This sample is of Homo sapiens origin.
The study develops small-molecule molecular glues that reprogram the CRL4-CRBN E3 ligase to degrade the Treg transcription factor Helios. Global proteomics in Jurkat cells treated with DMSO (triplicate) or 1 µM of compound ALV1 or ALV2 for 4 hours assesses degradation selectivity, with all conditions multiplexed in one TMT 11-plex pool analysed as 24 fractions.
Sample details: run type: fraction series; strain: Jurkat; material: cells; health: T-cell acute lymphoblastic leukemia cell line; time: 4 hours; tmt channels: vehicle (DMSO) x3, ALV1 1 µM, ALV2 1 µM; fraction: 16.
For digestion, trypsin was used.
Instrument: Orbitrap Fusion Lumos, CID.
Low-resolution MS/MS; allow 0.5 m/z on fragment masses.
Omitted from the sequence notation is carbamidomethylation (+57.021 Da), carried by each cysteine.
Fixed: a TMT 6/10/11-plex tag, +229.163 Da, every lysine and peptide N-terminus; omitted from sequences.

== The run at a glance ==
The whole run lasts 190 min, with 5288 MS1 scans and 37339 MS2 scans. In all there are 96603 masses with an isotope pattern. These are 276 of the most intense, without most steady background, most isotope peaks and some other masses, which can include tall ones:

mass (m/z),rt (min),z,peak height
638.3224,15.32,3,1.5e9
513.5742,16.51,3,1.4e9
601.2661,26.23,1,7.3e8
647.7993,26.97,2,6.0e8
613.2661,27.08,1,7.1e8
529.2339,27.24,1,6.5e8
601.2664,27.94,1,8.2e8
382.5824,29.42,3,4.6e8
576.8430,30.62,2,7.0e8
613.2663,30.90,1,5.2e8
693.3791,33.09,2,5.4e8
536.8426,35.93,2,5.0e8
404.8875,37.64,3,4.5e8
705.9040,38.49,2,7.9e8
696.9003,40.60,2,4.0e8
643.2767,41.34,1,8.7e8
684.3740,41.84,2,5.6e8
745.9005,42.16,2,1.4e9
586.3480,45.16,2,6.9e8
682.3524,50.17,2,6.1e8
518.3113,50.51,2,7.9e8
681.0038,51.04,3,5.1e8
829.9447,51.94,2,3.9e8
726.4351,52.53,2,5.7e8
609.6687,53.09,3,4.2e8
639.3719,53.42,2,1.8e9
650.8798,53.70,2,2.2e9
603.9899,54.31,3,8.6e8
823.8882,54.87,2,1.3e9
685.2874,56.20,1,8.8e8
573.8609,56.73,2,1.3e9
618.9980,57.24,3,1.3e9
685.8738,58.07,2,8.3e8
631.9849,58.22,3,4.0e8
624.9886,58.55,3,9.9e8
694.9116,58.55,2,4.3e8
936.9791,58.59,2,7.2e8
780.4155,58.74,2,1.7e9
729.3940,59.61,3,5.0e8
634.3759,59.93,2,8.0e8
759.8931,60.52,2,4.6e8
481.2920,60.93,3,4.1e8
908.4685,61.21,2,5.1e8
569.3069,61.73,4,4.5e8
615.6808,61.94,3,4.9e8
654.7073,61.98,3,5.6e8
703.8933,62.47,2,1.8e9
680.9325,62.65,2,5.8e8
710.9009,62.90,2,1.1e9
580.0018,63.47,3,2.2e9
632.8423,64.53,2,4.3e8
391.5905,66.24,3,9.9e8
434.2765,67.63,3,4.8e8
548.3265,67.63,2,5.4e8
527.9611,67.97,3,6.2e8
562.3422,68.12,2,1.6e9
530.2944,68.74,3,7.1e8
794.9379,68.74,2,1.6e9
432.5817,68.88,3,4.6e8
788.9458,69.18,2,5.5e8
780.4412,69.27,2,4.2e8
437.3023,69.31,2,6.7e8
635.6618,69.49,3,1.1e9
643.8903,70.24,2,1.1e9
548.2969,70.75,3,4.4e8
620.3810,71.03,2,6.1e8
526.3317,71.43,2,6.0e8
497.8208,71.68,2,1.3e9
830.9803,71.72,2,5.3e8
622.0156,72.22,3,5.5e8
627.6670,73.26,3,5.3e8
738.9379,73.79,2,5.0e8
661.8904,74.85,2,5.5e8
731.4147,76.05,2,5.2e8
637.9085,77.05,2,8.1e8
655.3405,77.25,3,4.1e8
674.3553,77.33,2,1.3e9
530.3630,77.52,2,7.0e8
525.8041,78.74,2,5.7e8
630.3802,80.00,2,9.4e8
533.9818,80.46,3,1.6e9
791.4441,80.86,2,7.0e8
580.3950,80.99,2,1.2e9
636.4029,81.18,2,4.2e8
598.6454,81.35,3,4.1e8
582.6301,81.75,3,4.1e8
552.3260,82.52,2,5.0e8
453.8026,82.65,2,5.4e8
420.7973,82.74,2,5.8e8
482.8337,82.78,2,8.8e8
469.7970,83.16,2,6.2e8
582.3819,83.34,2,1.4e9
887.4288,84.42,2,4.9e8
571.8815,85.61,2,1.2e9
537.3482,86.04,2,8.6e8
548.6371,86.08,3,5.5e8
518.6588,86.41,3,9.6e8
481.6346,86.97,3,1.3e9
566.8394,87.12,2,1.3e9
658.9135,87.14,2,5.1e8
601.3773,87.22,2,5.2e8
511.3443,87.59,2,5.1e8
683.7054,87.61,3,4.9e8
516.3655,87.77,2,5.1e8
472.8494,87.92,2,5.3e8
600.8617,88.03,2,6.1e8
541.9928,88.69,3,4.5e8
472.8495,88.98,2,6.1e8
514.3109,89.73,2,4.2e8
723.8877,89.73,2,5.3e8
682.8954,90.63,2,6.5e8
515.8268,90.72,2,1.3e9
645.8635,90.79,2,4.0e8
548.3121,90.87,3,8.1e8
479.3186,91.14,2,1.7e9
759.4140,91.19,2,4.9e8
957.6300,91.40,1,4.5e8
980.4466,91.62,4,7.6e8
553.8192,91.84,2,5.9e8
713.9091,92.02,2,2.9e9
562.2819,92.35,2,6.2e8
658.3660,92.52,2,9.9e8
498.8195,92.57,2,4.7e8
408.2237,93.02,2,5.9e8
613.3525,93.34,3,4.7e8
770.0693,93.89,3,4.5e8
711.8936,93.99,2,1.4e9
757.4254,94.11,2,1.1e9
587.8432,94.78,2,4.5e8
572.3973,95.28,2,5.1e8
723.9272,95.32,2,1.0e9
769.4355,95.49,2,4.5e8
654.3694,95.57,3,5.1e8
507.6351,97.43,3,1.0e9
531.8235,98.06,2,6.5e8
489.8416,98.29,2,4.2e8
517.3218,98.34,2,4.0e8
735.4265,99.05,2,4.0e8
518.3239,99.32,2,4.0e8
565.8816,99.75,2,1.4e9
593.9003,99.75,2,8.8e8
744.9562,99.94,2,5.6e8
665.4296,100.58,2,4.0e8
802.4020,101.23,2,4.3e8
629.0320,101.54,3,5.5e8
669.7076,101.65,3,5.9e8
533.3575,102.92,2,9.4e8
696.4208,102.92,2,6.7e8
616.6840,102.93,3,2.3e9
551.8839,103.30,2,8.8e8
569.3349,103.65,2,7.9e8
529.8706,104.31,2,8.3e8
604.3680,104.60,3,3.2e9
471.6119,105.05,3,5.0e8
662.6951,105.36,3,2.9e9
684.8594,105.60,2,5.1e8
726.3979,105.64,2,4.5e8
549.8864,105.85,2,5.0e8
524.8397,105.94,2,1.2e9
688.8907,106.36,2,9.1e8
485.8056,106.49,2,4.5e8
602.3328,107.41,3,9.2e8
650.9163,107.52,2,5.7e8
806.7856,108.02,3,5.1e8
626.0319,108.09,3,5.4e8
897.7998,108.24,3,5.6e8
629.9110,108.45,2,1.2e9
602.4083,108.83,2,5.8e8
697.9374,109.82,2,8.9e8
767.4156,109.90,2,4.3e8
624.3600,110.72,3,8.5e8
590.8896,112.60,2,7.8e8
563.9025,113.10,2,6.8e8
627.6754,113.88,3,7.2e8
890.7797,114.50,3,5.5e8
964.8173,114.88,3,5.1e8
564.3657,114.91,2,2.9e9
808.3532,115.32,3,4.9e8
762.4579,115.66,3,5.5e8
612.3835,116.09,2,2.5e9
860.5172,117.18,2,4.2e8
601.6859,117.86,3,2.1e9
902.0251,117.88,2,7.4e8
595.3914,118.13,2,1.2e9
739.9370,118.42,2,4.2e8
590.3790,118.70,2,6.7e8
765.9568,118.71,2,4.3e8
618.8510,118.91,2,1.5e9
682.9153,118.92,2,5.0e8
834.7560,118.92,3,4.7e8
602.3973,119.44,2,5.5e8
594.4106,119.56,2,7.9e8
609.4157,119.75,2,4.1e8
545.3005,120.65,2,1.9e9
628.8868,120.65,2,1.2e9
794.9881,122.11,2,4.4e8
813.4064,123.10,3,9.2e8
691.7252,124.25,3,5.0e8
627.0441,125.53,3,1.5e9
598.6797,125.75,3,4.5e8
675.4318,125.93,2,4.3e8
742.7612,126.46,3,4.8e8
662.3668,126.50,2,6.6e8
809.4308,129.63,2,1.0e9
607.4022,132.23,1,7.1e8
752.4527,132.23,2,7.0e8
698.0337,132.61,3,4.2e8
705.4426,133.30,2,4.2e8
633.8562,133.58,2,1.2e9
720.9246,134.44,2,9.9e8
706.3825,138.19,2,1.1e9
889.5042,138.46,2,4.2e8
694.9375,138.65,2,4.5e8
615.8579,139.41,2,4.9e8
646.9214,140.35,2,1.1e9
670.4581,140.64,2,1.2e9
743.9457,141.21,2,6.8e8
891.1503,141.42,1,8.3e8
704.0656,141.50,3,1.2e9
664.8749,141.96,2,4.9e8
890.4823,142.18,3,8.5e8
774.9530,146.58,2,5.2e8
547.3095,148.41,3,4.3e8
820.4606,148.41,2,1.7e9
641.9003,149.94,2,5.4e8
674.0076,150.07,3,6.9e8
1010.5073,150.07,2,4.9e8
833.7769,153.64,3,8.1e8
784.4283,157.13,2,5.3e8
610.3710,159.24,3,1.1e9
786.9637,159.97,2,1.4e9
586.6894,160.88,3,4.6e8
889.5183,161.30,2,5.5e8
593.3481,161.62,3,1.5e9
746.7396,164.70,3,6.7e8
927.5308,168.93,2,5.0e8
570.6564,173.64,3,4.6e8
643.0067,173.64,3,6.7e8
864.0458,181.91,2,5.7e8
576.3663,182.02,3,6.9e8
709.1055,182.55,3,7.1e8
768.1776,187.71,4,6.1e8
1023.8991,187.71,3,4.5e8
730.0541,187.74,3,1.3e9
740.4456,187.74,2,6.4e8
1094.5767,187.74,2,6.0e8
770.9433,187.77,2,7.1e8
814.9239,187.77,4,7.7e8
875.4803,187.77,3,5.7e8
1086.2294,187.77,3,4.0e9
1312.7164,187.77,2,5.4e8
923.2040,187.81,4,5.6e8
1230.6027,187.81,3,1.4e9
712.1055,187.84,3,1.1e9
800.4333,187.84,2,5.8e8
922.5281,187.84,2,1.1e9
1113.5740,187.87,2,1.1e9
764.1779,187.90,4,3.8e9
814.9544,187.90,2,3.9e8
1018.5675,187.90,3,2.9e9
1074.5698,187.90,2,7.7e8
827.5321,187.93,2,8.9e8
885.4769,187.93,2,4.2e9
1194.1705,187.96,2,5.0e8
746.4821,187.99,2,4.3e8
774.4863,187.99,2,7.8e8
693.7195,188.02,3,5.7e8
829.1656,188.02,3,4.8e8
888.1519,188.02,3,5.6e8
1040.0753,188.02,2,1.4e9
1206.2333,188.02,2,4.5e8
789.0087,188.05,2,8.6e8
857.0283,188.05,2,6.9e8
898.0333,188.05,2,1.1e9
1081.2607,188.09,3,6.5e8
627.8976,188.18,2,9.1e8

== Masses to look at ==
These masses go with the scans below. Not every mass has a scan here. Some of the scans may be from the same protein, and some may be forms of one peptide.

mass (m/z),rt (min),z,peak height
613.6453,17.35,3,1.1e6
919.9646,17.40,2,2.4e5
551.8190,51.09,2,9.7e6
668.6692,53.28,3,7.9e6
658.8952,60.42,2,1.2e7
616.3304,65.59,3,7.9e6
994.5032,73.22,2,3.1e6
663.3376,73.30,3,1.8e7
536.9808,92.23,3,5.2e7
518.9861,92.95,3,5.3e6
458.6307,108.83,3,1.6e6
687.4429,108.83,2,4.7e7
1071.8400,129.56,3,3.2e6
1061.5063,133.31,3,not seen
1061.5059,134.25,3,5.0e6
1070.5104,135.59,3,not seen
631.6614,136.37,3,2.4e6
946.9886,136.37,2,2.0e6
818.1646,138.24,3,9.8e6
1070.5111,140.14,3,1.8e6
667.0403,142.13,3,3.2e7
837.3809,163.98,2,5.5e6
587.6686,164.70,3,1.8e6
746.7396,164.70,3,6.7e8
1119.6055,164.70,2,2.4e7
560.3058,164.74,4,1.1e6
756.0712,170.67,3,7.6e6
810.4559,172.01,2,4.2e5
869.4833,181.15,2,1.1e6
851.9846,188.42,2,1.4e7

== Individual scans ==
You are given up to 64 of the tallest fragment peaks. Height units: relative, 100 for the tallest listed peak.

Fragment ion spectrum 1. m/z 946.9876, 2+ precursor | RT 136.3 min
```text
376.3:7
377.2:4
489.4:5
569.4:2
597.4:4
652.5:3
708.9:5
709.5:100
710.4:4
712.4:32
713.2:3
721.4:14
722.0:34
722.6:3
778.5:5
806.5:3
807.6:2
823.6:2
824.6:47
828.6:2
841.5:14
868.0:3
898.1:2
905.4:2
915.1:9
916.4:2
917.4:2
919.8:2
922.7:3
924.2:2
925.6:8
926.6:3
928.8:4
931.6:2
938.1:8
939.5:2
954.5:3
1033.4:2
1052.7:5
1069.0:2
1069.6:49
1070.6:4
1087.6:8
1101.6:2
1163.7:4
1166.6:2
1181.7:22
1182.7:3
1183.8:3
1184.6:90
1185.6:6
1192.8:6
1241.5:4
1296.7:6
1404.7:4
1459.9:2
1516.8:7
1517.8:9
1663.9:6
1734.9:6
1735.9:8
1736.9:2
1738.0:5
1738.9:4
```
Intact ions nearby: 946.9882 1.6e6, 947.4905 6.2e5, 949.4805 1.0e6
Leading candidate: FGYDEIDN[+0.9840]GYLK
Probability correct: 0.98
Other possibilities: none
Source protein: Peroxisomal acyl-coenzyme A oxidase 1 (ACOX1, Q15067)
Peaks accounted for: y1 +K at 376.3; y2 +L at 489.4; y3 +Y at 652.5; y4 +G at 709.5; y5 +N[+0.9840] at 824.6; y6 +D at 939.5; y7 +I at 1052.7; y8 +E at 1181.7; y9 +D at 1296.7; y10 +Y at 1459.9; y11 +G at 1516.8; b3 +FGY at 597.4; b4 +D at 712.4; b5 +E at 841.5; b6 +I at 954.5; b7 +D at 1069.6; b8 +N[+0.9840] at 1184.6; b9 +G at 1241.5; b10 +Y at 1404.7; b11 +L at 1517.8; y5-H2O at 806.5; y8-H2O at 1163.7; y10-H2O 2+ at 721.4; b5-H2O at 823.6; b8-H2O at 1166.6; a3 at 569.4; prec-H2O 2+ at 938.1; y4 iso1 at 710.4; b4 iso1 at 713.2; b7 iso1 at 1070.6; y8 iso1 at 1182.7; b8 iso1 at 1185.6

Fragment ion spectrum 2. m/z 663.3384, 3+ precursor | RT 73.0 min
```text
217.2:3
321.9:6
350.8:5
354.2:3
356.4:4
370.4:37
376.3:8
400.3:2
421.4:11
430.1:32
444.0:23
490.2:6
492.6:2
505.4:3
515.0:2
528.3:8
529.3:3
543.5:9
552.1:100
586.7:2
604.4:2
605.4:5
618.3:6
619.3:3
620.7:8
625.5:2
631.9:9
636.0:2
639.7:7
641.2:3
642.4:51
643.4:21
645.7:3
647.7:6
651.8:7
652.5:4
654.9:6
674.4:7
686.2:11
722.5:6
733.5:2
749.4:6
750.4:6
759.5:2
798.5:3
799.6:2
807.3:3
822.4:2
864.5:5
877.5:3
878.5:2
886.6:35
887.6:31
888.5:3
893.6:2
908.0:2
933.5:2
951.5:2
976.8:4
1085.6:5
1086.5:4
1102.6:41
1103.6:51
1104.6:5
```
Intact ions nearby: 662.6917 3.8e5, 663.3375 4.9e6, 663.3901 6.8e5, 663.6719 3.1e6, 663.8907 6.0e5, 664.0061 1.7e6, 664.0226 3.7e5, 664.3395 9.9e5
Leading candidate: GLQNPFPQQMQNNSR
Probability correct: 0.99
Other possibilities: none
Source protein: Mitotic checkpoint serine/threonine-protein kinase BUB1 beta (BUB1B, O60566)
Peaks accounted for: y3 +NSR at 376.3; y4 +N at 490.2; y5 +Q at 618.3; y6 +M at 749.4; y7 +Q at 877.5; y9 +PQ at 1102.6; y9 2+ at 552.1; b2 +GL at 400.3; b3 +Q at 528.3; b4 +N at 642.4; b5 2+ +P at 370.4; b6 +F at 886.6; b6 2+ at 444.0; b9 2+ +PQQ at 620.7; b10 2+ +M at 686.2; y9-NH3 at 1085.6; b3 iso1 at 529.3; y5 iso1 at 619.3; b4 iso1 at 643.4; y7 iso1 at 878.5

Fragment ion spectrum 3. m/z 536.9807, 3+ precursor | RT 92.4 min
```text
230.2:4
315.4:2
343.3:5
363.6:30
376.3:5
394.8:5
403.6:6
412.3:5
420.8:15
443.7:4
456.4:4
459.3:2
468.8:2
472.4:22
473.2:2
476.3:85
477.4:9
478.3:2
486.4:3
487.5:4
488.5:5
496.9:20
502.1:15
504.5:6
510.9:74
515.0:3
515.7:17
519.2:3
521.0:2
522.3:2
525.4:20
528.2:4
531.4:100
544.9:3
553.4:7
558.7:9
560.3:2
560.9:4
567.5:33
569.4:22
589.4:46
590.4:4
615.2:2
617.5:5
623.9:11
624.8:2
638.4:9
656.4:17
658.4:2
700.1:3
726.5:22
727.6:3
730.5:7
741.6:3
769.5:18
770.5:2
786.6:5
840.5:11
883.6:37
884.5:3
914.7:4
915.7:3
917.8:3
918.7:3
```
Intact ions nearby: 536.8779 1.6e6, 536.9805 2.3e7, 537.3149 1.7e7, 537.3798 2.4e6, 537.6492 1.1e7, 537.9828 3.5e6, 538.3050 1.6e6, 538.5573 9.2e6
Leading candidate: IEPSINHILSTR
Probability correct: 0.99
Other possibilities: none
Source protein: Mitotic checkpoint serine/threonine-protein kinase BUB1 beta (BUB1B, O60566)
Peaks accounted for: y4 at 476.3; y5 +I at 589.4; y6 +H at 726.5; y6 2+ at 363.6; y7 +N at 840.5; y7 2+ at 420.8; y9 2+ +SI at 521.0; b1 +I at 343.3; b2 +E at 472.4; b3 +P at 569.4; b4 +S at 656.4; b5 +I at 769.5; b6 +N at 883.6; b7 2+ +H at 510.9; b8 2+ +I at 567.5; b9 2+ +L at 623.9; y4-NH3 at 459.3; b4-H2O at 638.4; b7-H2O 2+ at 502.1; a1 at 315.4; prec-H2O 3+ at 531.4; b2 iso1 at 473.2; y5 iso1 at 590.4; y6 iso1 at 727.6; b5 iso1 at 770.5; b6 iso1 at 884.5

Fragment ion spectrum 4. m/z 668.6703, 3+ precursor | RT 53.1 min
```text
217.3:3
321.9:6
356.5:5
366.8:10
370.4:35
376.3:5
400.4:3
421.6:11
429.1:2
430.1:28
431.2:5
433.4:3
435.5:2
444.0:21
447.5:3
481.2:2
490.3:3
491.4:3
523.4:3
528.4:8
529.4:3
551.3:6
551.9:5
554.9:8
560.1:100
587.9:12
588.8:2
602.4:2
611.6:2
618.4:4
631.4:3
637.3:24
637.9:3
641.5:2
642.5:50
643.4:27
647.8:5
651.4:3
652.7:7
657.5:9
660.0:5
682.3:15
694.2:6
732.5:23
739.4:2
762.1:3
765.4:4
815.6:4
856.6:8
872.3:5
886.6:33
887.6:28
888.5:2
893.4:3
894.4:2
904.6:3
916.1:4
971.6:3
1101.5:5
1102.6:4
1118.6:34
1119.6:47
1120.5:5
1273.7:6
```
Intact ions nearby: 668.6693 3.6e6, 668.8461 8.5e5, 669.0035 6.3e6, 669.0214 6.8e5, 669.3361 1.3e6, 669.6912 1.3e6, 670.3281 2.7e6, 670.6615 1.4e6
Compared with scan 2, the neutral mass is about 16.00 Da heavier. Shared peaks include scan 2's b3, b4, b5 2+, b6, b6 2+, y3, y4 and y5. Moved by the same mass, divided by the ion's charge: that scan's y6 to 765.4, y7 to 893.4, y9 to 1118.6, y9 2+ to 560.1.
Leading candidate: GLQNPFPQQM[+15.9949]QNNSR
Probability correct: 0.99
Other possibilities: none
Source protein: Mitotic checkpoint serine/threonine-protein kinase BUB1 beta (BUB1B, O60566)
Peaks accounted for: y3 +NSR at 376.3; y4 +N at 490.3; y5 +Q at 618.4; y6 +M[+15.9949] at 765.4; y7 +Q at 893.4; y7 2+ at 447.5; y9 +PQ at 1118.6; y9 2+ at 560.1; y11 2+ +PF at 682.3; b2 +GL at 400.4; b3 +Q at 528.4; b4 +N at 642.5; b5 +P at 739.4; b5 2+ at 370.4; b6 +F at 886.6; b6 2+ at 444.0; b3 iso1 at 529.4; b4 iso1 at 643.4

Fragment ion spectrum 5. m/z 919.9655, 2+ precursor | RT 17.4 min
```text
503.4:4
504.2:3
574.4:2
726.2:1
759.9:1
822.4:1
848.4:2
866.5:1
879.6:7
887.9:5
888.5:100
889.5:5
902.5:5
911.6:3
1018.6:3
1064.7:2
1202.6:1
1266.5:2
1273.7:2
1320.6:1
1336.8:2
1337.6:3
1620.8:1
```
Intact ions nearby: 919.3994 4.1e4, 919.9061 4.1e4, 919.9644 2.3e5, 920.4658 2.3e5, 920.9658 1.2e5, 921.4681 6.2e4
Leading candidate: TGDQQEETM[+15.9949]PTK
Probability correct: 0.90
Other possibilities: none
Source protein: Mitotic checkpoint serine/threonine-protein kinase BUB1 beta (BUB1B, O60566)
Peaks accounted for: y3 +PTK at 574.4; y9 at 1336.8; b3 +TGD at 503.4; b6 +QQE at 888.5; b6 iso1 at 889.5

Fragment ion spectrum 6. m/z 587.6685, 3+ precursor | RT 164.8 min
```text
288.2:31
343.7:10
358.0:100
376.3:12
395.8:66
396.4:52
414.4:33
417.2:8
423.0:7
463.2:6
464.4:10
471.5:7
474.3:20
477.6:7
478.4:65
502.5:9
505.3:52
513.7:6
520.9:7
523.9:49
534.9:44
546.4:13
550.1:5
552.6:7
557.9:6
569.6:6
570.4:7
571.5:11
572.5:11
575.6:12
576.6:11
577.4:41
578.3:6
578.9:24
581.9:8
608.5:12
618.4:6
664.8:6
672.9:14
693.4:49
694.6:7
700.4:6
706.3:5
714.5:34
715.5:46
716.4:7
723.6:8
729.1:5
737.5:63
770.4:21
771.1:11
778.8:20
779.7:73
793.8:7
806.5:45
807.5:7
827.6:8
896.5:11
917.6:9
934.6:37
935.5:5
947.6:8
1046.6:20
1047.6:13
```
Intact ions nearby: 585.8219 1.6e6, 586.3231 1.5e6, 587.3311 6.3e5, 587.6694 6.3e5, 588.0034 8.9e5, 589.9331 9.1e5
Leading candidate: AIYHLQLFEELR
Probability correct: 0.99
Other possibilities: none
Source protein: Pyruvate kinase PKM (PKM, P14618)
Peaks accounted for: y2 +LR at 288.2; y3 +E at 417.2; y4 +E at 546.4; y5 +F at 693.4; y6 +L at 806.5; y7 +Q at 934.6; y9 3+ +HL at 395.8; b2 +AI at 414.4; b3 +Y at 577.4; b4 +H at 714.5; b4 2+ at 358.0; b5 +L at 827.6; b6 2+ +Q at 478.4; b7 2+ +L at 534.9; b8 2+ +F at 608.5; b9 2+ +E at 672.9; b10 2+ +E at 737.5; y7-NH3 at 917.6; b2-H2O at 396.4; b3 iso1 at 578.3; y5 iso1 at 694.6; y6 iso1 at 807.5; y7 iso1 at 935.5

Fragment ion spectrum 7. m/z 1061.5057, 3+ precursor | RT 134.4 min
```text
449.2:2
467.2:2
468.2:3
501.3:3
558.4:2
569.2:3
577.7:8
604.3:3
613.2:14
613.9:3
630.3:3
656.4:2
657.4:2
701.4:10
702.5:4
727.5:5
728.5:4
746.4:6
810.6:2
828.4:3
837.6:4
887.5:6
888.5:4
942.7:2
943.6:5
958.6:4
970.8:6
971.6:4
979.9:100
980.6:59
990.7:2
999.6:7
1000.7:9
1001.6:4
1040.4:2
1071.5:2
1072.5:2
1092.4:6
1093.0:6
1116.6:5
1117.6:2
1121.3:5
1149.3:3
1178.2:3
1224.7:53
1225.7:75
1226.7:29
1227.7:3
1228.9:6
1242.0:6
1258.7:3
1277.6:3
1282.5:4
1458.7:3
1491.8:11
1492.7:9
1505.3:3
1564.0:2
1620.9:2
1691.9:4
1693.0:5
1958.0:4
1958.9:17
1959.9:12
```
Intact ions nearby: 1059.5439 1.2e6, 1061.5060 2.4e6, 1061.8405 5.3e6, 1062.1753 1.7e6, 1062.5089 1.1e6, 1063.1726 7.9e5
Leading candidate: QAQVATGGGPGAPPGSQ[+0.9840]PDYSAAWAEYYR
Probability correct: 0.65
Other possibilities: Q[+0.9840]AQVATGGGPGAPPGSQPDYSAAWAEYYR 0.20; QAQ[+0.9840]VATGGGPGAPPGSQPDYSAAWAEYYR 0.05
Source protein: Far upstream element-binding protein 2 (KHSRP, Q92945)
Peaks accounted for (first sequence): y3 +YYR at 501.3; y4 +E at 630.3; y5 +A at 701.4; y6 +W at 887.5; y7 +A at 958.6; y9 +SA at 1116.6; y12 +PDY at 1491.8; y12 2+ at 746.4; y17 at 1958.9; y17 2+ at 979.9; y21 2+ at 1121.3; y23 2+ +GG at 1178.2; b4 at 656.4; b5 +A at 727.5; b6 +T at 828.4; b8 +GG at 942.7; b9 +G at 999.6; b12 +PGA at 1224.7; b12 2+ at 613.2; b17 at 1691.9; b6-H2O at 810.6; b17-H2O 2+ at 837.6; b19-H2O 2+ at 943.6; y5 iso1 at 702.5; y6 iso1 at 888.5; y9 iso1 at 1117.6; y12 iso1 at 1492.7; y17 iso1 at 1959.9

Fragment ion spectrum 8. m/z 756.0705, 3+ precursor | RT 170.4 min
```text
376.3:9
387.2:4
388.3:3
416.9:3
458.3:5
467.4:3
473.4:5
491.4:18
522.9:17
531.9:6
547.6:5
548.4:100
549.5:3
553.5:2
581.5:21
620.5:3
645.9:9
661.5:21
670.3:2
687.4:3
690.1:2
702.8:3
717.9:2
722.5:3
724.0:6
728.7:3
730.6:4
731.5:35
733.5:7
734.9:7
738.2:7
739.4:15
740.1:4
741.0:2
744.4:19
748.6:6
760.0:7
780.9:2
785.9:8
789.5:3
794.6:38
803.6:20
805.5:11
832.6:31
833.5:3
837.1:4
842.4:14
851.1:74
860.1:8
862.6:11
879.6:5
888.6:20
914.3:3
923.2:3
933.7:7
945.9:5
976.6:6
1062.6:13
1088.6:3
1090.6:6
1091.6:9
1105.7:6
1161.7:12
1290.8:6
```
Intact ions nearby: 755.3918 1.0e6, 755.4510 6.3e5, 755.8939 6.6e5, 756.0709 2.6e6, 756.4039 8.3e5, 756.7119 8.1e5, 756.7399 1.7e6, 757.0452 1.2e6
Leading candidate: GADFLVTEVENGGSLGS[+27.9949]K
Probability correct: 0.90
Other possibilities: none
Source protein: Pyruvate kinase PKM (PKM, P14618)
Peaks accounted for: y1 +K at 376.3; y2 +S[+27.9949] at 491.4; y3 +G at 548.4; y4 +L at 661.5; y5 +S at 748.6; y6 +G at 805.5; y7 +G at 862.6; y8 +N at 976.6; y9 +E at 1105.7; y9 2+ at 553.5; y12 2+ +TEV at 717.9; b4 at 620.5; b5 +L at 733.5; b6 +V at 832.6; b7 +T at 933.7; b8 +E at 1062.6; b9 +V at 1161.7; b9 2+ at 581.5; b10 +E at 1290.8; b10 2+ at 645.9; b12 2+ +NG at 731.5; b13 2+ +G at 760.0; b14 2+ +S at 803.6; b15 2+ +L at 860.1; y5-H2O at 730.6; y9-NH3 at 1088.6; b14-H2O 2+ at 794.6; b15-H2O 2+ at 851.1; b16 2+ or y15-H2O 2+ at 888.6; y3 iso1 at 549.5; b6 iso1 at 833.5

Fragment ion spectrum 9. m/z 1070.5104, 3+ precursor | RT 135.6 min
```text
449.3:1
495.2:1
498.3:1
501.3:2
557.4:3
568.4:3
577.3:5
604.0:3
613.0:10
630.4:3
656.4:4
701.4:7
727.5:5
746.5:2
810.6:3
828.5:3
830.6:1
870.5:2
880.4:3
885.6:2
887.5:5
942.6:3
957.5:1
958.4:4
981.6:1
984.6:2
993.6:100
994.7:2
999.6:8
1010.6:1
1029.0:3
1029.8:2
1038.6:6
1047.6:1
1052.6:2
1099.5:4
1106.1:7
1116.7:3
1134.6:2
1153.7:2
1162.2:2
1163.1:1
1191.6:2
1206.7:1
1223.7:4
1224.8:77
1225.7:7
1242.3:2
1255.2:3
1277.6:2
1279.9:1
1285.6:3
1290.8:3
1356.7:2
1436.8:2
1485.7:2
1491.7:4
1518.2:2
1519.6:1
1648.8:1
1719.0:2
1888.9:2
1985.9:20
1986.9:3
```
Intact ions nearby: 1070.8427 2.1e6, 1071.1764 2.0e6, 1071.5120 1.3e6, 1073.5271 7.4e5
Leading candidate: QAQVATGGGPGAPPGS[+27.9949]QPDYSAAWAEYYR
Probability correct: 0.80
Other possibilities: none
Source protein: Far upstream element-binding protein 2 (KHSRP, Q92945), if the peptide is right
Peaks accounted for: y3 +YYR at 501.3; y4 +E at 630.4; y5 +A at 701.4; y6 +W at 887.5; y7 +A at 958.4; y9 +SA at 1116.7; y12 +PDY at 1491.7; y16 at 1888.9; y17 +P at 1985.9; y17 2+ at 993.6; y18 2+ +A at 1029.0; y20 2+ +PG at 1106.1; y23 2+ +GGG at 1191.6; y24 2+ +T at 1242.3; b3 +QAQ at 557.4; b4 +V at 656.4; b5 +A at 727.5; b6 +T at 828.5; b7 +G at 885.6; b8 +G at 942.6; b9 +G at 999.6; b11 +PG at 1153.7; b11 2+ at 577.3; b12 +A at 1224.8; b12 2+ at 613.0; b17 at 1719.0; b24 2+ at 1255.2; b25 2+ +A at 1290.8; b28 2+ +EYY at 1518.2; y9-NH3 at 1099.5; y17-H2O 2+ at 984.6; b20-H2O 2+ at 1038.6; b12 iso1 at 1225.7; y17 iso1 at 1986.9

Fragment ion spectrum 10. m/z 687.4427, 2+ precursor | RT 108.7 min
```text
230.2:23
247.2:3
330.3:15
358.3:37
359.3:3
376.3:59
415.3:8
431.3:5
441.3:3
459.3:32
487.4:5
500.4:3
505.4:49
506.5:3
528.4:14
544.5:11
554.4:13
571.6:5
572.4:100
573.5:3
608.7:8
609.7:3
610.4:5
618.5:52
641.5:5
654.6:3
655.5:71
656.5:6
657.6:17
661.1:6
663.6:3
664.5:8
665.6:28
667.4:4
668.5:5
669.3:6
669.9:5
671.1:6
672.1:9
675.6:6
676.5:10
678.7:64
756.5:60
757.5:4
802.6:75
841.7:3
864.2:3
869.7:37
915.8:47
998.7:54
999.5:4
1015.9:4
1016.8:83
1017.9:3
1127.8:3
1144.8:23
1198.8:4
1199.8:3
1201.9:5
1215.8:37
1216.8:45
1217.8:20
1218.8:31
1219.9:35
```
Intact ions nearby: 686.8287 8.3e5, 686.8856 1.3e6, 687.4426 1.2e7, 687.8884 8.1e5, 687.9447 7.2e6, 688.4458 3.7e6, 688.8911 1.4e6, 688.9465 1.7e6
Leading candidate: QTLLALEK
Probability correct: 0.99
Other possibilities: none
Source protein: Mitotic checkpoint serine/threonine-protein kinase BUB1 beta (BUB1B, O60566)
Peaks accounted for: y1 +K at 376.3; y2 +E at 505.4; y3 +L at 618.5; y5 +LA at 802.6; y6 +L at 915.8; y7 +T at 1016.8; b1 +Q at 358.3; b2 +T at 459.3; b3 +L at 572.4; b5 +LA at 756.5; b6 +L at 869.7; b7 +E at 998.7; y2-H2O at 487.4; b2-H2O at 441.3; b3-H2O at 554.4; b4-NH3 at 668.5; a1 at 330.3; a2 at 431.3; a3 at 544.5; a4 at 657.6; a6 at 841.7; prec-H2O 2+ at 678.7; y2 iso1 at 506.5; b3 iso1 at 573.5; b5 iso1 at 757.5; b7 iso1 at 999.5; y7 iso1 at 1017.9

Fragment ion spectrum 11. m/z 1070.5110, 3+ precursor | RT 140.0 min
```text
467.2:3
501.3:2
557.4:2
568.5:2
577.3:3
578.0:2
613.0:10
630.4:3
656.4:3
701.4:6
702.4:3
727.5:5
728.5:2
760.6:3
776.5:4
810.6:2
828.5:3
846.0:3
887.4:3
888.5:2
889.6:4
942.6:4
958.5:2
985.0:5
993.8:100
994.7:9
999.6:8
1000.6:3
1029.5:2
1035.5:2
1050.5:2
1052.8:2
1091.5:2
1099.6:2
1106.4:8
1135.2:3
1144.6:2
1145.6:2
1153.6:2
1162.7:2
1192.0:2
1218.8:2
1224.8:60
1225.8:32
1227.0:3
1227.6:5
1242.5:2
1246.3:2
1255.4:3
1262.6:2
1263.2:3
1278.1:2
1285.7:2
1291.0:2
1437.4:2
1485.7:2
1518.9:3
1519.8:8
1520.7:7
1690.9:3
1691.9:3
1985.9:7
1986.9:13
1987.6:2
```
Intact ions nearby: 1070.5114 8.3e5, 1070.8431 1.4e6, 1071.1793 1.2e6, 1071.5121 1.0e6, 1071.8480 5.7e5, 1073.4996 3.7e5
Leading candidate: QAQVATGGGPGAPPGSQPDYS[+27.9949]AAWAEYYR
Probability correct: 0.85
Other possibilities: none
Source protein: Far upstream element-binding protein 2 (KHSRP, Q92945)
Peaks accounted for: y3 +YYR at 501.3; y4 +E at 630.4; y5 +A at 701.4; y6 +W at 887.4; y7 +A at 958.5; y8 +A at 1029.5; y9 +S[+27.9949] at 1144.6; y12 +PDY at 1519.8; y12 2+ at 760.6; y17 at 1985.9; y17 2+ at 993.8; y20 2+ +PGA at 1106.4; b3 +QAQ at 557.4; b4 +V at 656.4; b5 +A at 727.5; b6 +T at 828.5; b8 +GG at 942.6; b9 +G at 999.6; b12 +PGA at 1224.8; b12 2+ at 613.0; b17 at 1690.9; b17 2+ at 846.0; b24 2+ at 1255.4; b6-H2O at 810.6; y5 iso1 at 702.4; b5 iso1 at 728.5; y6 iso1 at 888.5; b9 iso1 at 1000.6; y9 iso1 at 1145.6; b12 iso1 at 1225.8; y12 iso1 at 1520.7; b17 iso1 at 1691.9

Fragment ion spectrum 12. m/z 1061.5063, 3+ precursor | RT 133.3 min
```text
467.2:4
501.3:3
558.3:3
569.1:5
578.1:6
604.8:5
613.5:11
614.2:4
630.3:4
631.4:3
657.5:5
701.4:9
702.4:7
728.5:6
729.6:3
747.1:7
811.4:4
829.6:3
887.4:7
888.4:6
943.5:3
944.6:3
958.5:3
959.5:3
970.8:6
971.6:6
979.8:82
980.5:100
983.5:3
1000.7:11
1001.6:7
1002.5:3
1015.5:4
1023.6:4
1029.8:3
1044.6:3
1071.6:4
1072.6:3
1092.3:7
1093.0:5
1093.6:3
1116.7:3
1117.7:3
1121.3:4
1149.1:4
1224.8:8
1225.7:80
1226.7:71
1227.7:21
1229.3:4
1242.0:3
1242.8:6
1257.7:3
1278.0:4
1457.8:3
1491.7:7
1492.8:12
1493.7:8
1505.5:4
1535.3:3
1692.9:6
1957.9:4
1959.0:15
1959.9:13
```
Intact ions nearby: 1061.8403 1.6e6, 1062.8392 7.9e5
Against scan 11, the neutral mass is about 27.01 Da lighter. The peaks in common include scan 11's b12 2+, y3, y4, y5, y6 and y7. Shifted by that mass, divided by the ion's charge: that scan's y17 2+ to 979.8.
Leading candidate: Q[+0.9840]AQVATGGGPGAPPGSQPDYSAAWAEYYR
Probability correct: 0.65
Other possibilities: QAQ[+0.9840]VATGGGPGAPPGSQPDYSAAWAEYYR 0.35
Source protein: Far upstream element-binding protein 2 (KHSRP, Q92945)
Peaks accounted for (first sequence): y3 +YYR at 501.3; y4 +E at 630.3; y5 +A at 701.4; y6 +W at 887.4; y7 +A at 958.5; y12 at 1491.7; y17 at 1957.9; y17 2+ at 979.8; b3 +Q[+0.9840]AQ at 558.3; b4 +V at 657.5; b5 +A at 728.5; b6 +T at 829.6; b8 +GG at 943.5; b9 +G at 1000.7; b12 +PGA at 1225.7; b12 2+ at 613.5; b9-NH3 at 983.5; b9 iso1 at 1001.6; b12 iso1 at 1226.7

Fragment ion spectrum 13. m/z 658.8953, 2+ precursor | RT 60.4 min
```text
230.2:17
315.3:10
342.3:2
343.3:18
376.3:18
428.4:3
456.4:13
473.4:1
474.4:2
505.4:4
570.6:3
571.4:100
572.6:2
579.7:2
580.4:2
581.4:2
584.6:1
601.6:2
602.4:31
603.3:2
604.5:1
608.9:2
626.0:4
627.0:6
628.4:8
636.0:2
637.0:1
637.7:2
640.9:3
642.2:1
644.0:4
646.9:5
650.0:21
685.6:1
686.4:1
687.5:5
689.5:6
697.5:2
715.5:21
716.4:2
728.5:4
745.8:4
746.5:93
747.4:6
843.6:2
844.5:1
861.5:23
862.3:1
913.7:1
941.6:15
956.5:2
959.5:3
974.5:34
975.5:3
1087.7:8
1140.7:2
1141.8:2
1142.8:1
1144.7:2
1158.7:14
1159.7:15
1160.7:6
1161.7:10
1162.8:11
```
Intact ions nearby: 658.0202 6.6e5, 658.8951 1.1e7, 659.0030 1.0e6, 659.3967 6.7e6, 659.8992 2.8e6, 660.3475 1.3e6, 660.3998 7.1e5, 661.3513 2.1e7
Leading candidate: ILDGSPEK
Probability correct: 0.99
Other possibilities: none
Source protein: Peroxisomal acyl-coenzyme A oxidase 1 (ACOX1, Q15067)
Peaks accounted for: y1 +K at 376.3; y2 +E at 505.4; y3 +P at 602.4; y4 +S at 689.5; y5 +G at 746.5; y6 +D at 861.5; y7 +L at 974.5; b1 +I at 343.3; b2 +L at 456.4; b3 +D at 571.4; b4 +G at 628.4; b5 +S at 715.5; b7 +PE at 941.6; y5-H2O at 728.5; b5-H2O at 697.5; a1 at 315.3; a2 at 428.4; a5 at 687.5; prec-H2O 2+ at 650.0; b3 iso1 at 572.6; y3 iso1 at 603.3; b5 iso1 at 716.4; y5 iso1 at 747.4; y6 iso1 at 862.3; y7 iso1 at 975.5

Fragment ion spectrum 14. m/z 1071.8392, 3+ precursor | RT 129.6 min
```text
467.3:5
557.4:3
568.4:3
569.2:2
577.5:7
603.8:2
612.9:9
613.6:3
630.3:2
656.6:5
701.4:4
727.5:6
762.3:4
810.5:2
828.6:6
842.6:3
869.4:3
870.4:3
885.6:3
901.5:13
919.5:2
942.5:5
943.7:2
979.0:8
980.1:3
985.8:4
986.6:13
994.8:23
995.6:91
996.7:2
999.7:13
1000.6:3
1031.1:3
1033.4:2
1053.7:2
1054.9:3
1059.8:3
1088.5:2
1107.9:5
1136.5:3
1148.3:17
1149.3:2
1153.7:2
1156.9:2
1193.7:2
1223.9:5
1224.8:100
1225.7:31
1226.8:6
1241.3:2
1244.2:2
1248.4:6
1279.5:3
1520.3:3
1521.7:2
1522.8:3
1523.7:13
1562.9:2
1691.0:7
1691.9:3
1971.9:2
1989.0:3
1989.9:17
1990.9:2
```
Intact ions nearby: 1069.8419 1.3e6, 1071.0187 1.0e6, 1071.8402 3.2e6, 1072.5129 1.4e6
Relative to scan 11, this peptide measures about 3.98 Da heavier. Recurring here: scan 11's b6, b8, b9, b12, b12 2+, b17, y4 and y5. Shifted by that mass, divided by the ion's charge: scan 11's y12 to 1523.7, y12 2+ to 762.3, y17 to 1989.9, y17 2+ to 995.6.
Leading candidate: QAQVATGGGPGAPPGSQPDYSAAW[+31.9898]AEYYR
Probability correct: 0.85
Other possibilities: none
Source protein: Far upstream element-binding protein 2 (KHSRP, Q92945)
Peaks accounted for: y4 at 630.3; y5 +A at 701.4; y6 +W[+31.9898] at 919.5; y12 at 1523.7; y12 2+ at 762.3; y17 at 1989.9; y17 2+ at 995.6; y18 2+ +A at 1031.1; y19 2+ +G at 1059.8; y23 2+ at 1193.7; y24 2+ +T at 1244.2; b3 +QAQ at 557.4; b5 +VA at 727.5; b6 +T at 828.6; b7 +G at 885.6; b8 +G at 942.5; b9 +G at 999.7; b11 +PG at 1153.7; b12 +A at 1224.8; b12 2+ at 612.9; b16 at 1562.9; b17 +Q at 1691.0; b23 2+ at 1148.3; b28 2+ at 1520.3; y6-H2O at 901.5; y17-H2O at 1971.9; y17-H2O 2+ at 986.6; b6-H2O at 810.5; b8 iso1 at 943.7; b9 iso1 at 1000.6; b12 iso1 at 1225.7; b17 iso1 at 1691.9; y17 iso1 at 1990.9

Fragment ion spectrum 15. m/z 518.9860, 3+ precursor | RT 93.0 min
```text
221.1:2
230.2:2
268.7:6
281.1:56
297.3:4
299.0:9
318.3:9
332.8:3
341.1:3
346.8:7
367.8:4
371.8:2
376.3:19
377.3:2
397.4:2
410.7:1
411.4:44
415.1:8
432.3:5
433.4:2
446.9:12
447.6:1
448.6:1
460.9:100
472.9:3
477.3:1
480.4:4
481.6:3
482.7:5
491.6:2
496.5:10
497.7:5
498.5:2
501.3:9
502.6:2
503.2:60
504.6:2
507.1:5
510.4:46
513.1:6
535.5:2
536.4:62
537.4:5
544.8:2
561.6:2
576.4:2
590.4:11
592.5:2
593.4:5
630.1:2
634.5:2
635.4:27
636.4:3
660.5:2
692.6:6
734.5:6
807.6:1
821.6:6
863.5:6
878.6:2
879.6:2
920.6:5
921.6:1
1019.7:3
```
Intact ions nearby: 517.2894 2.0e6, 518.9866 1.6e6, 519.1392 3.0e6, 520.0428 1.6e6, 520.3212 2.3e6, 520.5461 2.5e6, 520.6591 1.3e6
Leading candidate: LHIVQ[+0.9840]VVCK
Probability correct: 0.99
Other possibilities: none
Source protein: Chloride intracellular channel protein 1 (CLIC1, O00299)
Peaks accounted for: y1 +K at 376.3; y2 +C at 536.4; y2 2+ at 268.7; y3 +V at 635.4; y3 2+ at 318.3; y4 +V at 734.5; y4 2+ at 367.8; y5 +Q[+0.9840] at 863.5; y5 2+ at 432.3; b2 +LH at 480.4; b3 +I at 593.4; b3 2+ at 297.3; b4 +V at 692.6; b4 2+ at 346.8; b5 +Q[+0.9840] at 821.6; b5 2+ at 411.4; b6 +V at 920.6; b6 2+ at 460.9; b7 +V at 1019.7; b7 2+ at 510.4; b8 2+ +C at 590.4; b7-H2O 2+ at 501.3; y1 iso1 at 377.3; y2 iso1 at 537.4; y3 iso1 at 636.4; b6 iso1 at 921.6

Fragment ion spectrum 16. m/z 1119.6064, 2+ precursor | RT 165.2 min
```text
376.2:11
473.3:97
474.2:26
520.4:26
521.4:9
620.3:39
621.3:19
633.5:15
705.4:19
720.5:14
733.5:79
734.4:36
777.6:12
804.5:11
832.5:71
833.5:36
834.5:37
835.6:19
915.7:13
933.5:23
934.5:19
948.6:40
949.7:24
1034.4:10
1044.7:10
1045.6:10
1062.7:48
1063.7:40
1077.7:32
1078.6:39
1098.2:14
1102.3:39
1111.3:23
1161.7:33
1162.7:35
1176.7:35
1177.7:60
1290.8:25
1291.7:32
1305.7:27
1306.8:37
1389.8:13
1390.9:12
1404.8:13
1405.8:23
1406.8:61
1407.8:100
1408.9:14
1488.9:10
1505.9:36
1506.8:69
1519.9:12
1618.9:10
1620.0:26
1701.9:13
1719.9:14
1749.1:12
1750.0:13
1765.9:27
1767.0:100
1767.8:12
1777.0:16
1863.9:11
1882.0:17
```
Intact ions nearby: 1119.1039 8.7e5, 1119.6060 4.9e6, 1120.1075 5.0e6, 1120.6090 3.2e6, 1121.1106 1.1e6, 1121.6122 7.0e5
Against scan 8, the neutral mass is about 27.99 Da lighter. Shared peaks include scan 8's b4, b5, b6, b7, b8, b9, b10 and y1. Moved by the same mass: that scan's y3 to 520.4, y4 to 633.5, y5 to 720.5, y6 to 777.6, y7 to 834.5.
Leading candidate: GADFLVTEVENGGSLGSK
Probability correct: 0.99
Other possibilities: none
Source protein: Pyruvate kinase PKM (PKM, P14618)
Peaks accounted for: y1 +K at 376.2; y3 +GS at 520.4; y4 +L at 633.5; y5 +S at 720.5; y6 +G at 777.6; y7 +G at 834.5; y8 +N at 948.6; y9 +E at 1077.7; y10 +V at 1176.7; y11 +E at 1305.7; y12 +T at 1406.8; y13 +V at 1505.9; y14 +L at 1618.9; y15 +F at 1765.9; b3 +GAD at 473.3; b4 +F at 620.3; b5 +L at 733.5; b6 +V at 832.5; b7 +T at 933.5; b8 +E at 1062.7; b9 +V at 1161.7; b10 +E at 1290.8; b11 +N at 1404.8; y12-NH3 at 1389.8; y13-NH3 at 1488.9; y16-NH3 at 1863.9; b7-H2O at 915.7; b8-H2O at 1044.7; b8-NH3 at 1045.6; b15-NH3 at 1701.9; a5 at 705.4; a6 at 804.5; b3 iso1 at 474.2; y3 iso1 at 521.4; b4 iso1 at 621.3; b5 iso1 at 734.4; b6 iso1 at 833.5; y7 iso1 at 835.6; y8 iso1 at 949.7; b8 iso1 at 1063.7; y12-NH3 iso1 at 1390.9

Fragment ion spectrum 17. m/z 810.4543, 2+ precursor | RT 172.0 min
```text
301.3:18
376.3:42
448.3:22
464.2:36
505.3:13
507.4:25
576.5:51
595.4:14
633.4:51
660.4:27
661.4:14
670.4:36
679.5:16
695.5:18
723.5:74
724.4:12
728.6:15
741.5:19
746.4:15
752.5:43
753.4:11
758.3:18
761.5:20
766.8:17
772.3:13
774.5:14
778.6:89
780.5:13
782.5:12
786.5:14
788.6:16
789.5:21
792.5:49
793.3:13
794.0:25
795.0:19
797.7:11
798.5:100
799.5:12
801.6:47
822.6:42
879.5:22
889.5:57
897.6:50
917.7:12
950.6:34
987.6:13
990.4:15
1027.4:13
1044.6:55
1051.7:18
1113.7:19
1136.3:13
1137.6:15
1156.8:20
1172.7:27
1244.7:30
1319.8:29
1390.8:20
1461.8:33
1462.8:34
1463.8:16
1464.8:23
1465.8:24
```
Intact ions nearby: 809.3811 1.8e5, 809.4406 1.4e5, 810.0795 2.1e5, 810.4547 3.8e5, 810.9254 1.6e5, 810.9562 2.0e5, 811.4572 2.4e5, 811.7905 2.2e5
Leading candidate: AFQFVGAYMK
Probability correct: 0.99
Other possibilities: none
Source protein: Peroxisomal acyl-coenzyme A oxidase 1 (ACOX1, Q15067)
Peaks accounted for: y1 +K at 376.3; y2 +M at 507.4; y3 +Y at 670.4; y4 +A at 741.5; y5 +G at 798.5; y6 +V at 897.6; y7 +F at 1044.6; y8 +Q at 1172.7; y9 +F at 1319.8; y9 2+ at 660.4; b1 +A at 301.3; b2 +F at 448.3; b3 +Q at 576.5; b4 +F at 723.5; b5 +V at 822.6; b6 +G at 879.5; b7 +A at 950.6; b8 +Y at 1113.7; b9 +M at 1244.7; y5-H2O at 780.5; a4 at 695.5; prec-H2O 2+ at 801.6; b4 iso1 at 724.4; y5 iso1 at 799.5

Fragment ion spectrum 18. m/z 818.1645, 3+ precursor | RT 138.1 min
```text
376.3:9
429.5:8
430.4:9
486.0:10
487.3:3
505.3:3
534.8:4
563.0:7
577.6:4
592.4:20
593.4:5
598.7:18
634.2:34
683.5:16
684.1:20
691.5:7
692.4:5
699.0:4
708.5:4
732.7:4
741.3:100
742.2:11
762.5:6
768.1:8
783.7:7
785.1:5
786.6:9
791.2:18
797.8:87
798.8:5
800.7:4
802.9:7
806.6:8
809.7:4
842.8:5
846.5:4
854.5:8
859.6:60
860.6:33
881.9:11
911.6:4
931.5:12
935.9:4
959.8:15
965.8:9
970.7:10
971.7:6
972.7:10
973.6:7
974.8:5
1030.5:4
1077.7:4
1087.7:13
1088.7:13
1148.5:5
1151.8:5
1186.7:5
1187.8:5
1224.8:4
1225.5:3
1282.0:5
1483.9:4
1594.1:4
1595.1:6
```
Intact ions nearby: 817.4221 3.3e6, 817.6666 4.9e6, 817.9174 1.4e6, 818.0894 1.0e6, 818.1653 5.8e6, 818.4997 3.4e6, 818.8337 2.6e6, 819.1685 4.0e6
Leading candidate: KGVNLPGAAVDLPAVSEK
Probability correct: 0.99
Other possibilities: none
Source protein: Pyruvate kinase PKM (PKM, P14618)
Peaks accounted for: y1 +K at 376.3; y2 +E at 505.3; y3 +S at 592.4; y4 +V at 691.5; y5 +A at 762.5; y6 +P at 859.6; y6 2+ at 430.4; y7 +L at 972.7; y8 +D at 1087.7; y9 +V at 1186.7; b4 2+ at 429.5; b5 +L at 970.7; b5 2+ at 486.0; b7 2+ +PG at 563.0; b8 2+ +A at 598.7; b9 2+ +A at 634.2; b10 2+ +V at 683.5; b11 2+ +D at 741.3; b12 +L at 1594.1; b12 2+ at 797.8; b14 2+ +PA at 881.9; b15 2+ +V at 931.5; b16-H2O 2+ at 965.8; y3 iso1 at 593.4; y6 iso1 at 860.6; b5 iso1 at 971.7; y7 iso1 at 973.6

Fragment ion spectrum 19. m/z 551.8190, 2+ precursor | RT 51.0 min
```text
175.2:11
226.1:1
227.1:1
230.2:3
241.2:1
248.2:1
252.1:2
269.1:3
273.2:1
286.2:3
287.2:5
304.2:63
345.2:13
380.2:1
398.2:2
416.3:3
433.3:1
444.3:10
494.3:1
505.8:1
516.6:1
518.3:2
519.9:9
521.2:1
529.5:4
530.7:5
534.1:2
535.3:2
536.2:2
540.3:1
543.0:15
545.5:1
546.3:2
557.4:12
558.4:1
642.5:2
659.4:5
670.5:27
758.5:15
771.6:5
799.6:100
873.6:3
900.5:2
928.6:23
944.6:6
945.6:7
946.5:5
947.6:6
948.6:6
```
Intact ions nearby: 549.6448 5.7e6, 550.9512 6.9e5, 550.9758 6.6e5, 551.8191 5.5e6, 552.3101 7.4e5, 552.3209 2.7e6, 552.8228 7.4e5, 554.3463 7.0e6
Leading candidate: DVLLEER
Probability correct: 0.99
Other possibilities: none
Source protein: Cyclin-dependent kinase 13 (CDK13, Q14004)
Peaks accounted for: y1 +R at 175.2; y2 +E at 304.2; y4 +LE at 546.3; y5 +L at 659.4; y6 +V at 758.5; b1 +D at 345.2; b2 +V at 444.3; b3 +L at 557.4; b4 +L at 670.5; b5 +E at 799.6; b6 +E at 928.6; y2-H2O at 286.2; y2-NH3 at 287.2; a3 at 529.5; a5 at 771.6; prec-H2O 2+ at 543.0; b3 iso1 at 558.4

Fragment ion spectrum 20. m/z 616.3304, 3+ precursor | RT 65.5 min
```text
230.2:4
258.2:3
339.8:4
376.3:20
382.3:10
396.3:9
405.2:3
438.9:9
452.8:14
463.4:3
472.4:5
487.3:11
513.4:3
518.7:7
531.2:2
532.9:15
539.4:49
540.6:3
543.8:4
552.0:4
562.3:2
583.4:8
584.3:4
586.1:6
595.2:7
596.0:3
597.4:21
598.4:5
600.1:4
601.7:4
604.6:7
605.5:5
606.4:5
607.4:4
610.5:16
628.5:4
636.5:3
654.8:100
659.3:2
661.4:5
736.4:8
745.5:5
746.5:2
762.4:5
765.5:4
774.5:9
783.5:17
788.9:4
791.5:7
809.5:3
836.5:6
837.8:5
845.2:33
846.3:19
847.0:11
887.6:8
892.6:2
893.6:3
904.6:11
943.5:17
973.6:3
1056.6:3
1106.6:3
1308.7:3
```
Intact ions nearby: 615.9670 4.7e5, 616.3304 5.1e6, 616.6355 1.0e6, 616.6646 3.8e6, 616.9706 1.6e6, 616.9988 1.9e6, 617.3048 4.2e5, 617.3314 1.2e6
Leading candidate: REYLICEDYK
Probability correct: 0.99
Other possibilities: none
Source protein: Mitotic checkpoint serine/threonine-protein kinase BUB1 beta (BUB1B, O60566)
Peaks accounted for: y1 +K at 376.3; y2 +Y at 539.4; y4 +ED at 783.5; y5 +C at 943.5; y5 2+ at 472.4; y6 +I at 1056.6; b2 2+ +RE at 258.2; b3 2+ +Y at 339.8; b4 +L at 791.5; b4 2+ at 396.3; b5 +I at 904.6; b5 2+ at 452.8; b6 2+ +C at 532.9; b7 2+ +E at 597.4; b8 +D at 1308.7; b8 2+ at 654.8; b9 2+ +Y at 736.4; y3-H2O at 636.5; y4-H2O at 765.5; b3-NH3 at 661.4; b4-NH3 at 774.5; b5-NH3 at 887.6; a2 at 487.3; prec-H2O 3+ at 610.5

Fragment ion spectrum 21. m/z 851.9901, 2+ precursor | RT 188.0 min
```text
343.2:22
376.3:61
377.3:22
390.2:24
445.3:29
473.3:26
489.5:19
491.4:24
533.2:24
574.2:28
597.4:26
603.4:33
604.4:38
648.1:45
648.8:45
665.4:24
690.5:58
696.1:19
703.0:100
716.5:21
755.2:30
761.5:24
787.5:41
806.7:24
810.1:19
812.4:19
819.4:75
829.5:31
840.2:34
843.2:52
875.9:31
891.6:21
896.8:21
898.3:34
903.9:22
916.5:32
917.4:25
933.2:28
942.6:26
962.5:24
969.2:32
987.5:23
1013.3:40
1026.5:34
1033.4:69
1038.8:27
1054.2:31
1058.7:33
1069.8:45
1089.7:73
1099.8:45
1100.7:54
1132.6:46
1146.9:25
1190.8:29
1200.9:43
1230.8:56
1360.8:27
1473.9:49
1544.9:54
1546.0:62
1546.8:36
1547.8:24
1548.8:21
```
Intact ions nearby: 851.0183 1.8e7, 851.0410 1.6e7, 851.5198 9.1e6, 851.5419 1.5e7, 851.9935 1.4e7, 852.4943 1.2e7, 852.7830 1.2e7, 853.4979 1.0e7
Leading candidate: CLAAALIVLTESGR
Probability correct: 0.65
Other possibilities: none
Source protein: a variant or close relative of Pyruvate kinase PKM (PKM, P14618), if the peptide is right
Peaks accounted for: y7 at 761.5; y9 +LI at 987.5; y10 +A at 1058.7; y12 +AA at 1200.9; b1 +C at 390.2; b3 +LA at 574.2; b5 +AA at 716.5; b6 +L at 829.5; b7 +I at 942.6; prec-H2O 2+ at 843.2

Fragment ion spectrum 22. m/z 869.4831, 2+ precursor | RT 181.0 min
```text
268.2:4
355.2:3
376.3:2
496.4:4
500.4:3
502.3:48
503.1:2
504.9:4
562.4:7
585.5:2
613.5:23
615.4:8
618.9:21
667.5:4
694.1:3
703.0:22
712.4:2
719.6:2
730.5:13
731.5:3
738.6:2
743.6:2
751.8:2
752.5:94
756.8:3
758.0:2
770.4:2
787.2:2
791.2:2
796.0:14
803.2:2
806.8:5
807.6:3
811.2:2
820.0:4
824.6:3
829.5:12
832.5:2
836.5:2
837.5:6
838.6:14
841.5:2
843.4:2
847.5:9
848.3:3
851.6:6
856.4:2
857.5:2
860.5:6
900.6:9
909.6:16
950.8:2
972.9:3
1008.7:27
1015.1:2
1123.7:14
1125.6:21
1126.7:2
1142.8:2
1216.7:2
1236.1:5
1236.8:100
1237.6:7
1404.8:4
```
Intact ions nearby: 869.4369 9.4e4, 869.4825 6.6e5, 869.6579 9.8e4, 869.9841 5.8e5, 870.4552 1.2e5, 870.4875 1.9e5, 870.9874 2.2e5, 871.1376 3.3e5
Leading candidate: GVNLPGAAVDLPAVSE
Probability correct: 0.99
Other possibilities: none
Source protein: Pyruvate kinase PKM (PKM, P14618)
Peaks accounted for: y5 at 502.3; y6 +L at 615.4; y7 +D at 730.5; y8 +V at 829.5; y9 +A at 900.6; y12 +PGA at 1125.6; b3 +GVN at 500.4; b4 +L at 613.5; b7 +PGA at 838.6; b8 +A at 909.6; b9 +V at 1008.7; b10 +D at 1123.7; b11 +L at 1236.8; b13 +PA at 1404.8; a4 at 585.5; prec-H2O 2+ at 860.5; y5 iso1 at 503.1; y7 iso1 at 731.5; y12 iso1 at 1126.7; b11 iso1 at 1237.6

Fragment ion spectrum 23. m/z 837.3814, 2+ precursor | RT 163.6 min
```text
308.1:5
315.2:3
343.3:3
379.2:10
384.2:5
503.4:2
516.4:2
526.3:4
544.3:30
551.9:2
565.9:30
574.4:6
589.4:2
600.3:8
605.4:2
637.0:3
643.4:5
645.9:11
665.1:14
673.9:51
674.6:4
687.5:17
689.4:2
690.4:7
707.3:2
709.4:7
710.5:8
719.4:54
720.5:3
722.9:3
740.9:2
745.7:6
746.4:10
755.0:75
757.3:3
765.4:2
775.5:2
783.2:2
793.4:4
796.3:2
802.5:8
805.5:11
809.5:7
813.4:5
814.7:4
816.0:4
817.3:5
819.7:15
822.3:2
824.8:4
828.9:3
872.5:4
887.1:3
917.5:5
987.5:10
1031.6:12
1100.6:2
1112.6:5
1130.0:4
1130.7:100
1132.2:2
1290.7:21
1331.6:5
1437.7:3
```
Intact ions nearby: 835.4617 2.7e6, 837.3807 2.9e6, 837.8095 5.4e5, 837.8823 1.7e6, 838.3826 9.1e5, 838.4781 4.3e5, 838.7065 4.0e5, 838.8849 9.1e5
Leading candidate: ICALDDNVCM[+15.9949]AF
Probability correct: 0.99
Other possibilities: none
Source protein: Proteasome subunit alpha type-7 (PSMA7, O14818)
Peaks accounted for: y3 +M[+15.9949]AF at 384.2; y4 +C at 544.3; y5 +V at 643.4; y6 +N at 757.3; y7 +D at 872.5; y8 +D at 987.5; y9 +L at 1100.6; y11 +CA at 1331.6; b1 +I at 343.3; b2 +C at 503.4; b3 +A at 574.4; b4 +L at 687.5; b5 +D at 802.5; b6 +D at 917.5; b7 +N at 1031.6; b8 +V at 1130.7; b9 +C at 1290.7; b10 +M[+15.9949] at 1437.7; y4-H2O at 526.3; b8-H2O at 1112.6

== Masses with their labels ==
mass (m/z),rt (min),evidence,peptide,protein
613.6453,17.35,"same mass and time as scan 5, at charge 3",TGDQQEETM[+15.9949]PTK,BUB1B
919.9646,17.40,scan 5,TGDQQEETM[+15.9949]PTK,BUB1B
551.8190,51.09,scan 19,DVLLEER,CDK13
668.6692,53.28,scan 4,GLQNPFPQQM[+15.9949]QNNSR,BUB1B
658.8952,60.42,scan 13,ILDGSPEK,ACOX1
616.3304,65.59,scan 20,REYLICEDYK,BUB1B
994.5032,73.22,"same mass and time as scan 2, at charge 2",GLQNPFPQQMQNNSR,BUB1B
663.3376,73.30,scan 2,GLQNPFPQQMQNNSR,BUB1B
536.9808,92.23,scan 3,IEPSINHILSTR,BUB1B
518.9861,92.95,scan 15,LHIVQ[+0.9840]VVCK,CLIC1
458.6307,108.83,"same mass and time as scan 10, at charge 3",QTLLALEK,BUB1B
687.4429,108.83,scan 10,QTLLALEK,BUB1B
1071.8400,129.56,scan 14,QAQVATGGGPGAPPGSQPDYSAAW[+31.9898]AEYYR,KHSRP
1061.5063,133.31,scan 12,Q[+0.9840]AQVATGGGPGAPPGSQPDYSAAWAEYYR (site uncertain),KHSRP
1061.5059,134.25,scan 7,QAQVATGGGPGAPPGSQ[+0.9840]PDYSAAWAEYYR (site uncertain),KHSRP
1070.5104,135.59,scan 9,QAQVATGGGPGAPPGS[+27.9949]QPDYSAAWAEYYR (uncertain),"KHSRP, if the peptide is right"
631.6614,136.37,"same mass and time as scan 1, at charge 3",FGYDEIDN[+0.9840]GYLK,ACOX1
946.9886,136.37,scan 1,FGYDEIDN[+0.9840]GYLK,ACOX1
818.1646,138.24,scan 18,KGVNLPGAAVDLPAVSEK,PKM
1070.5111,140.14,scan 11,QAQVATGGGPGAPPGSQPDYS[+27.9949]AAWAEYYR,KHSRP
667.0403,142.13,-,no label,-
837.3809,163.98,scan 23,ICALDDNVCM[+15.9949]AF,PSMA7
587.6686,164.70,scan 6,AIYHLQLFEELR,PKM
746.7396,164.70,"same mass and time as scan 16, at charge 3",GADFLVTEVENGGSLGSK,PKM
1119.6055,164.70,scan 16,GADFLVTEVENGGSLGSK,PKM
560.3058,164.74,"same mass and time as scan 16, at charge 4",GADFLVTEVENGGSLGSK,PKM
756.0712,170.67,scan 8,GADFLVTEVENGGSLGS[+27.9949]K,PKM
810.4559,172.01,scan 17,AFQFVGAYMK,ACOX1
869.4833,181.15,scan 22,GVNLPGAAVDLPAVSE,PKM
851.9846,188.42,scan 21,CLAAALIVLTESGR (uncertain),"a variant or close relative of PKM, if the peptide is right"

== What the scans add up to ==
- Scans 1, 13 and 17: 3 peptides of Peroxisomal acyl-coenzyme A oxidase 1 (ACOX1, Q15067). These scans cover residues 22-29, 230-241 and 340-349 of its 660 residues.
- Scans 2, 3, 4, 5, 10 and 20: 5 peptides of Mitotic checkpoint serine/threonine-protein kinase BUB1 beta (BUB1B, O60566). These scans cover residues 203-210, 257-271, 358-369, 464-475 and 770-779 of its 1050 residues.
- Scans 6, 8, 16, 18 and 22: 4 peptides of Pyruvate kinase PKM (PKM, P14618). These scans cover residues 189-224 and 388-399 of its 531 residues. Scan 21 may belong here too.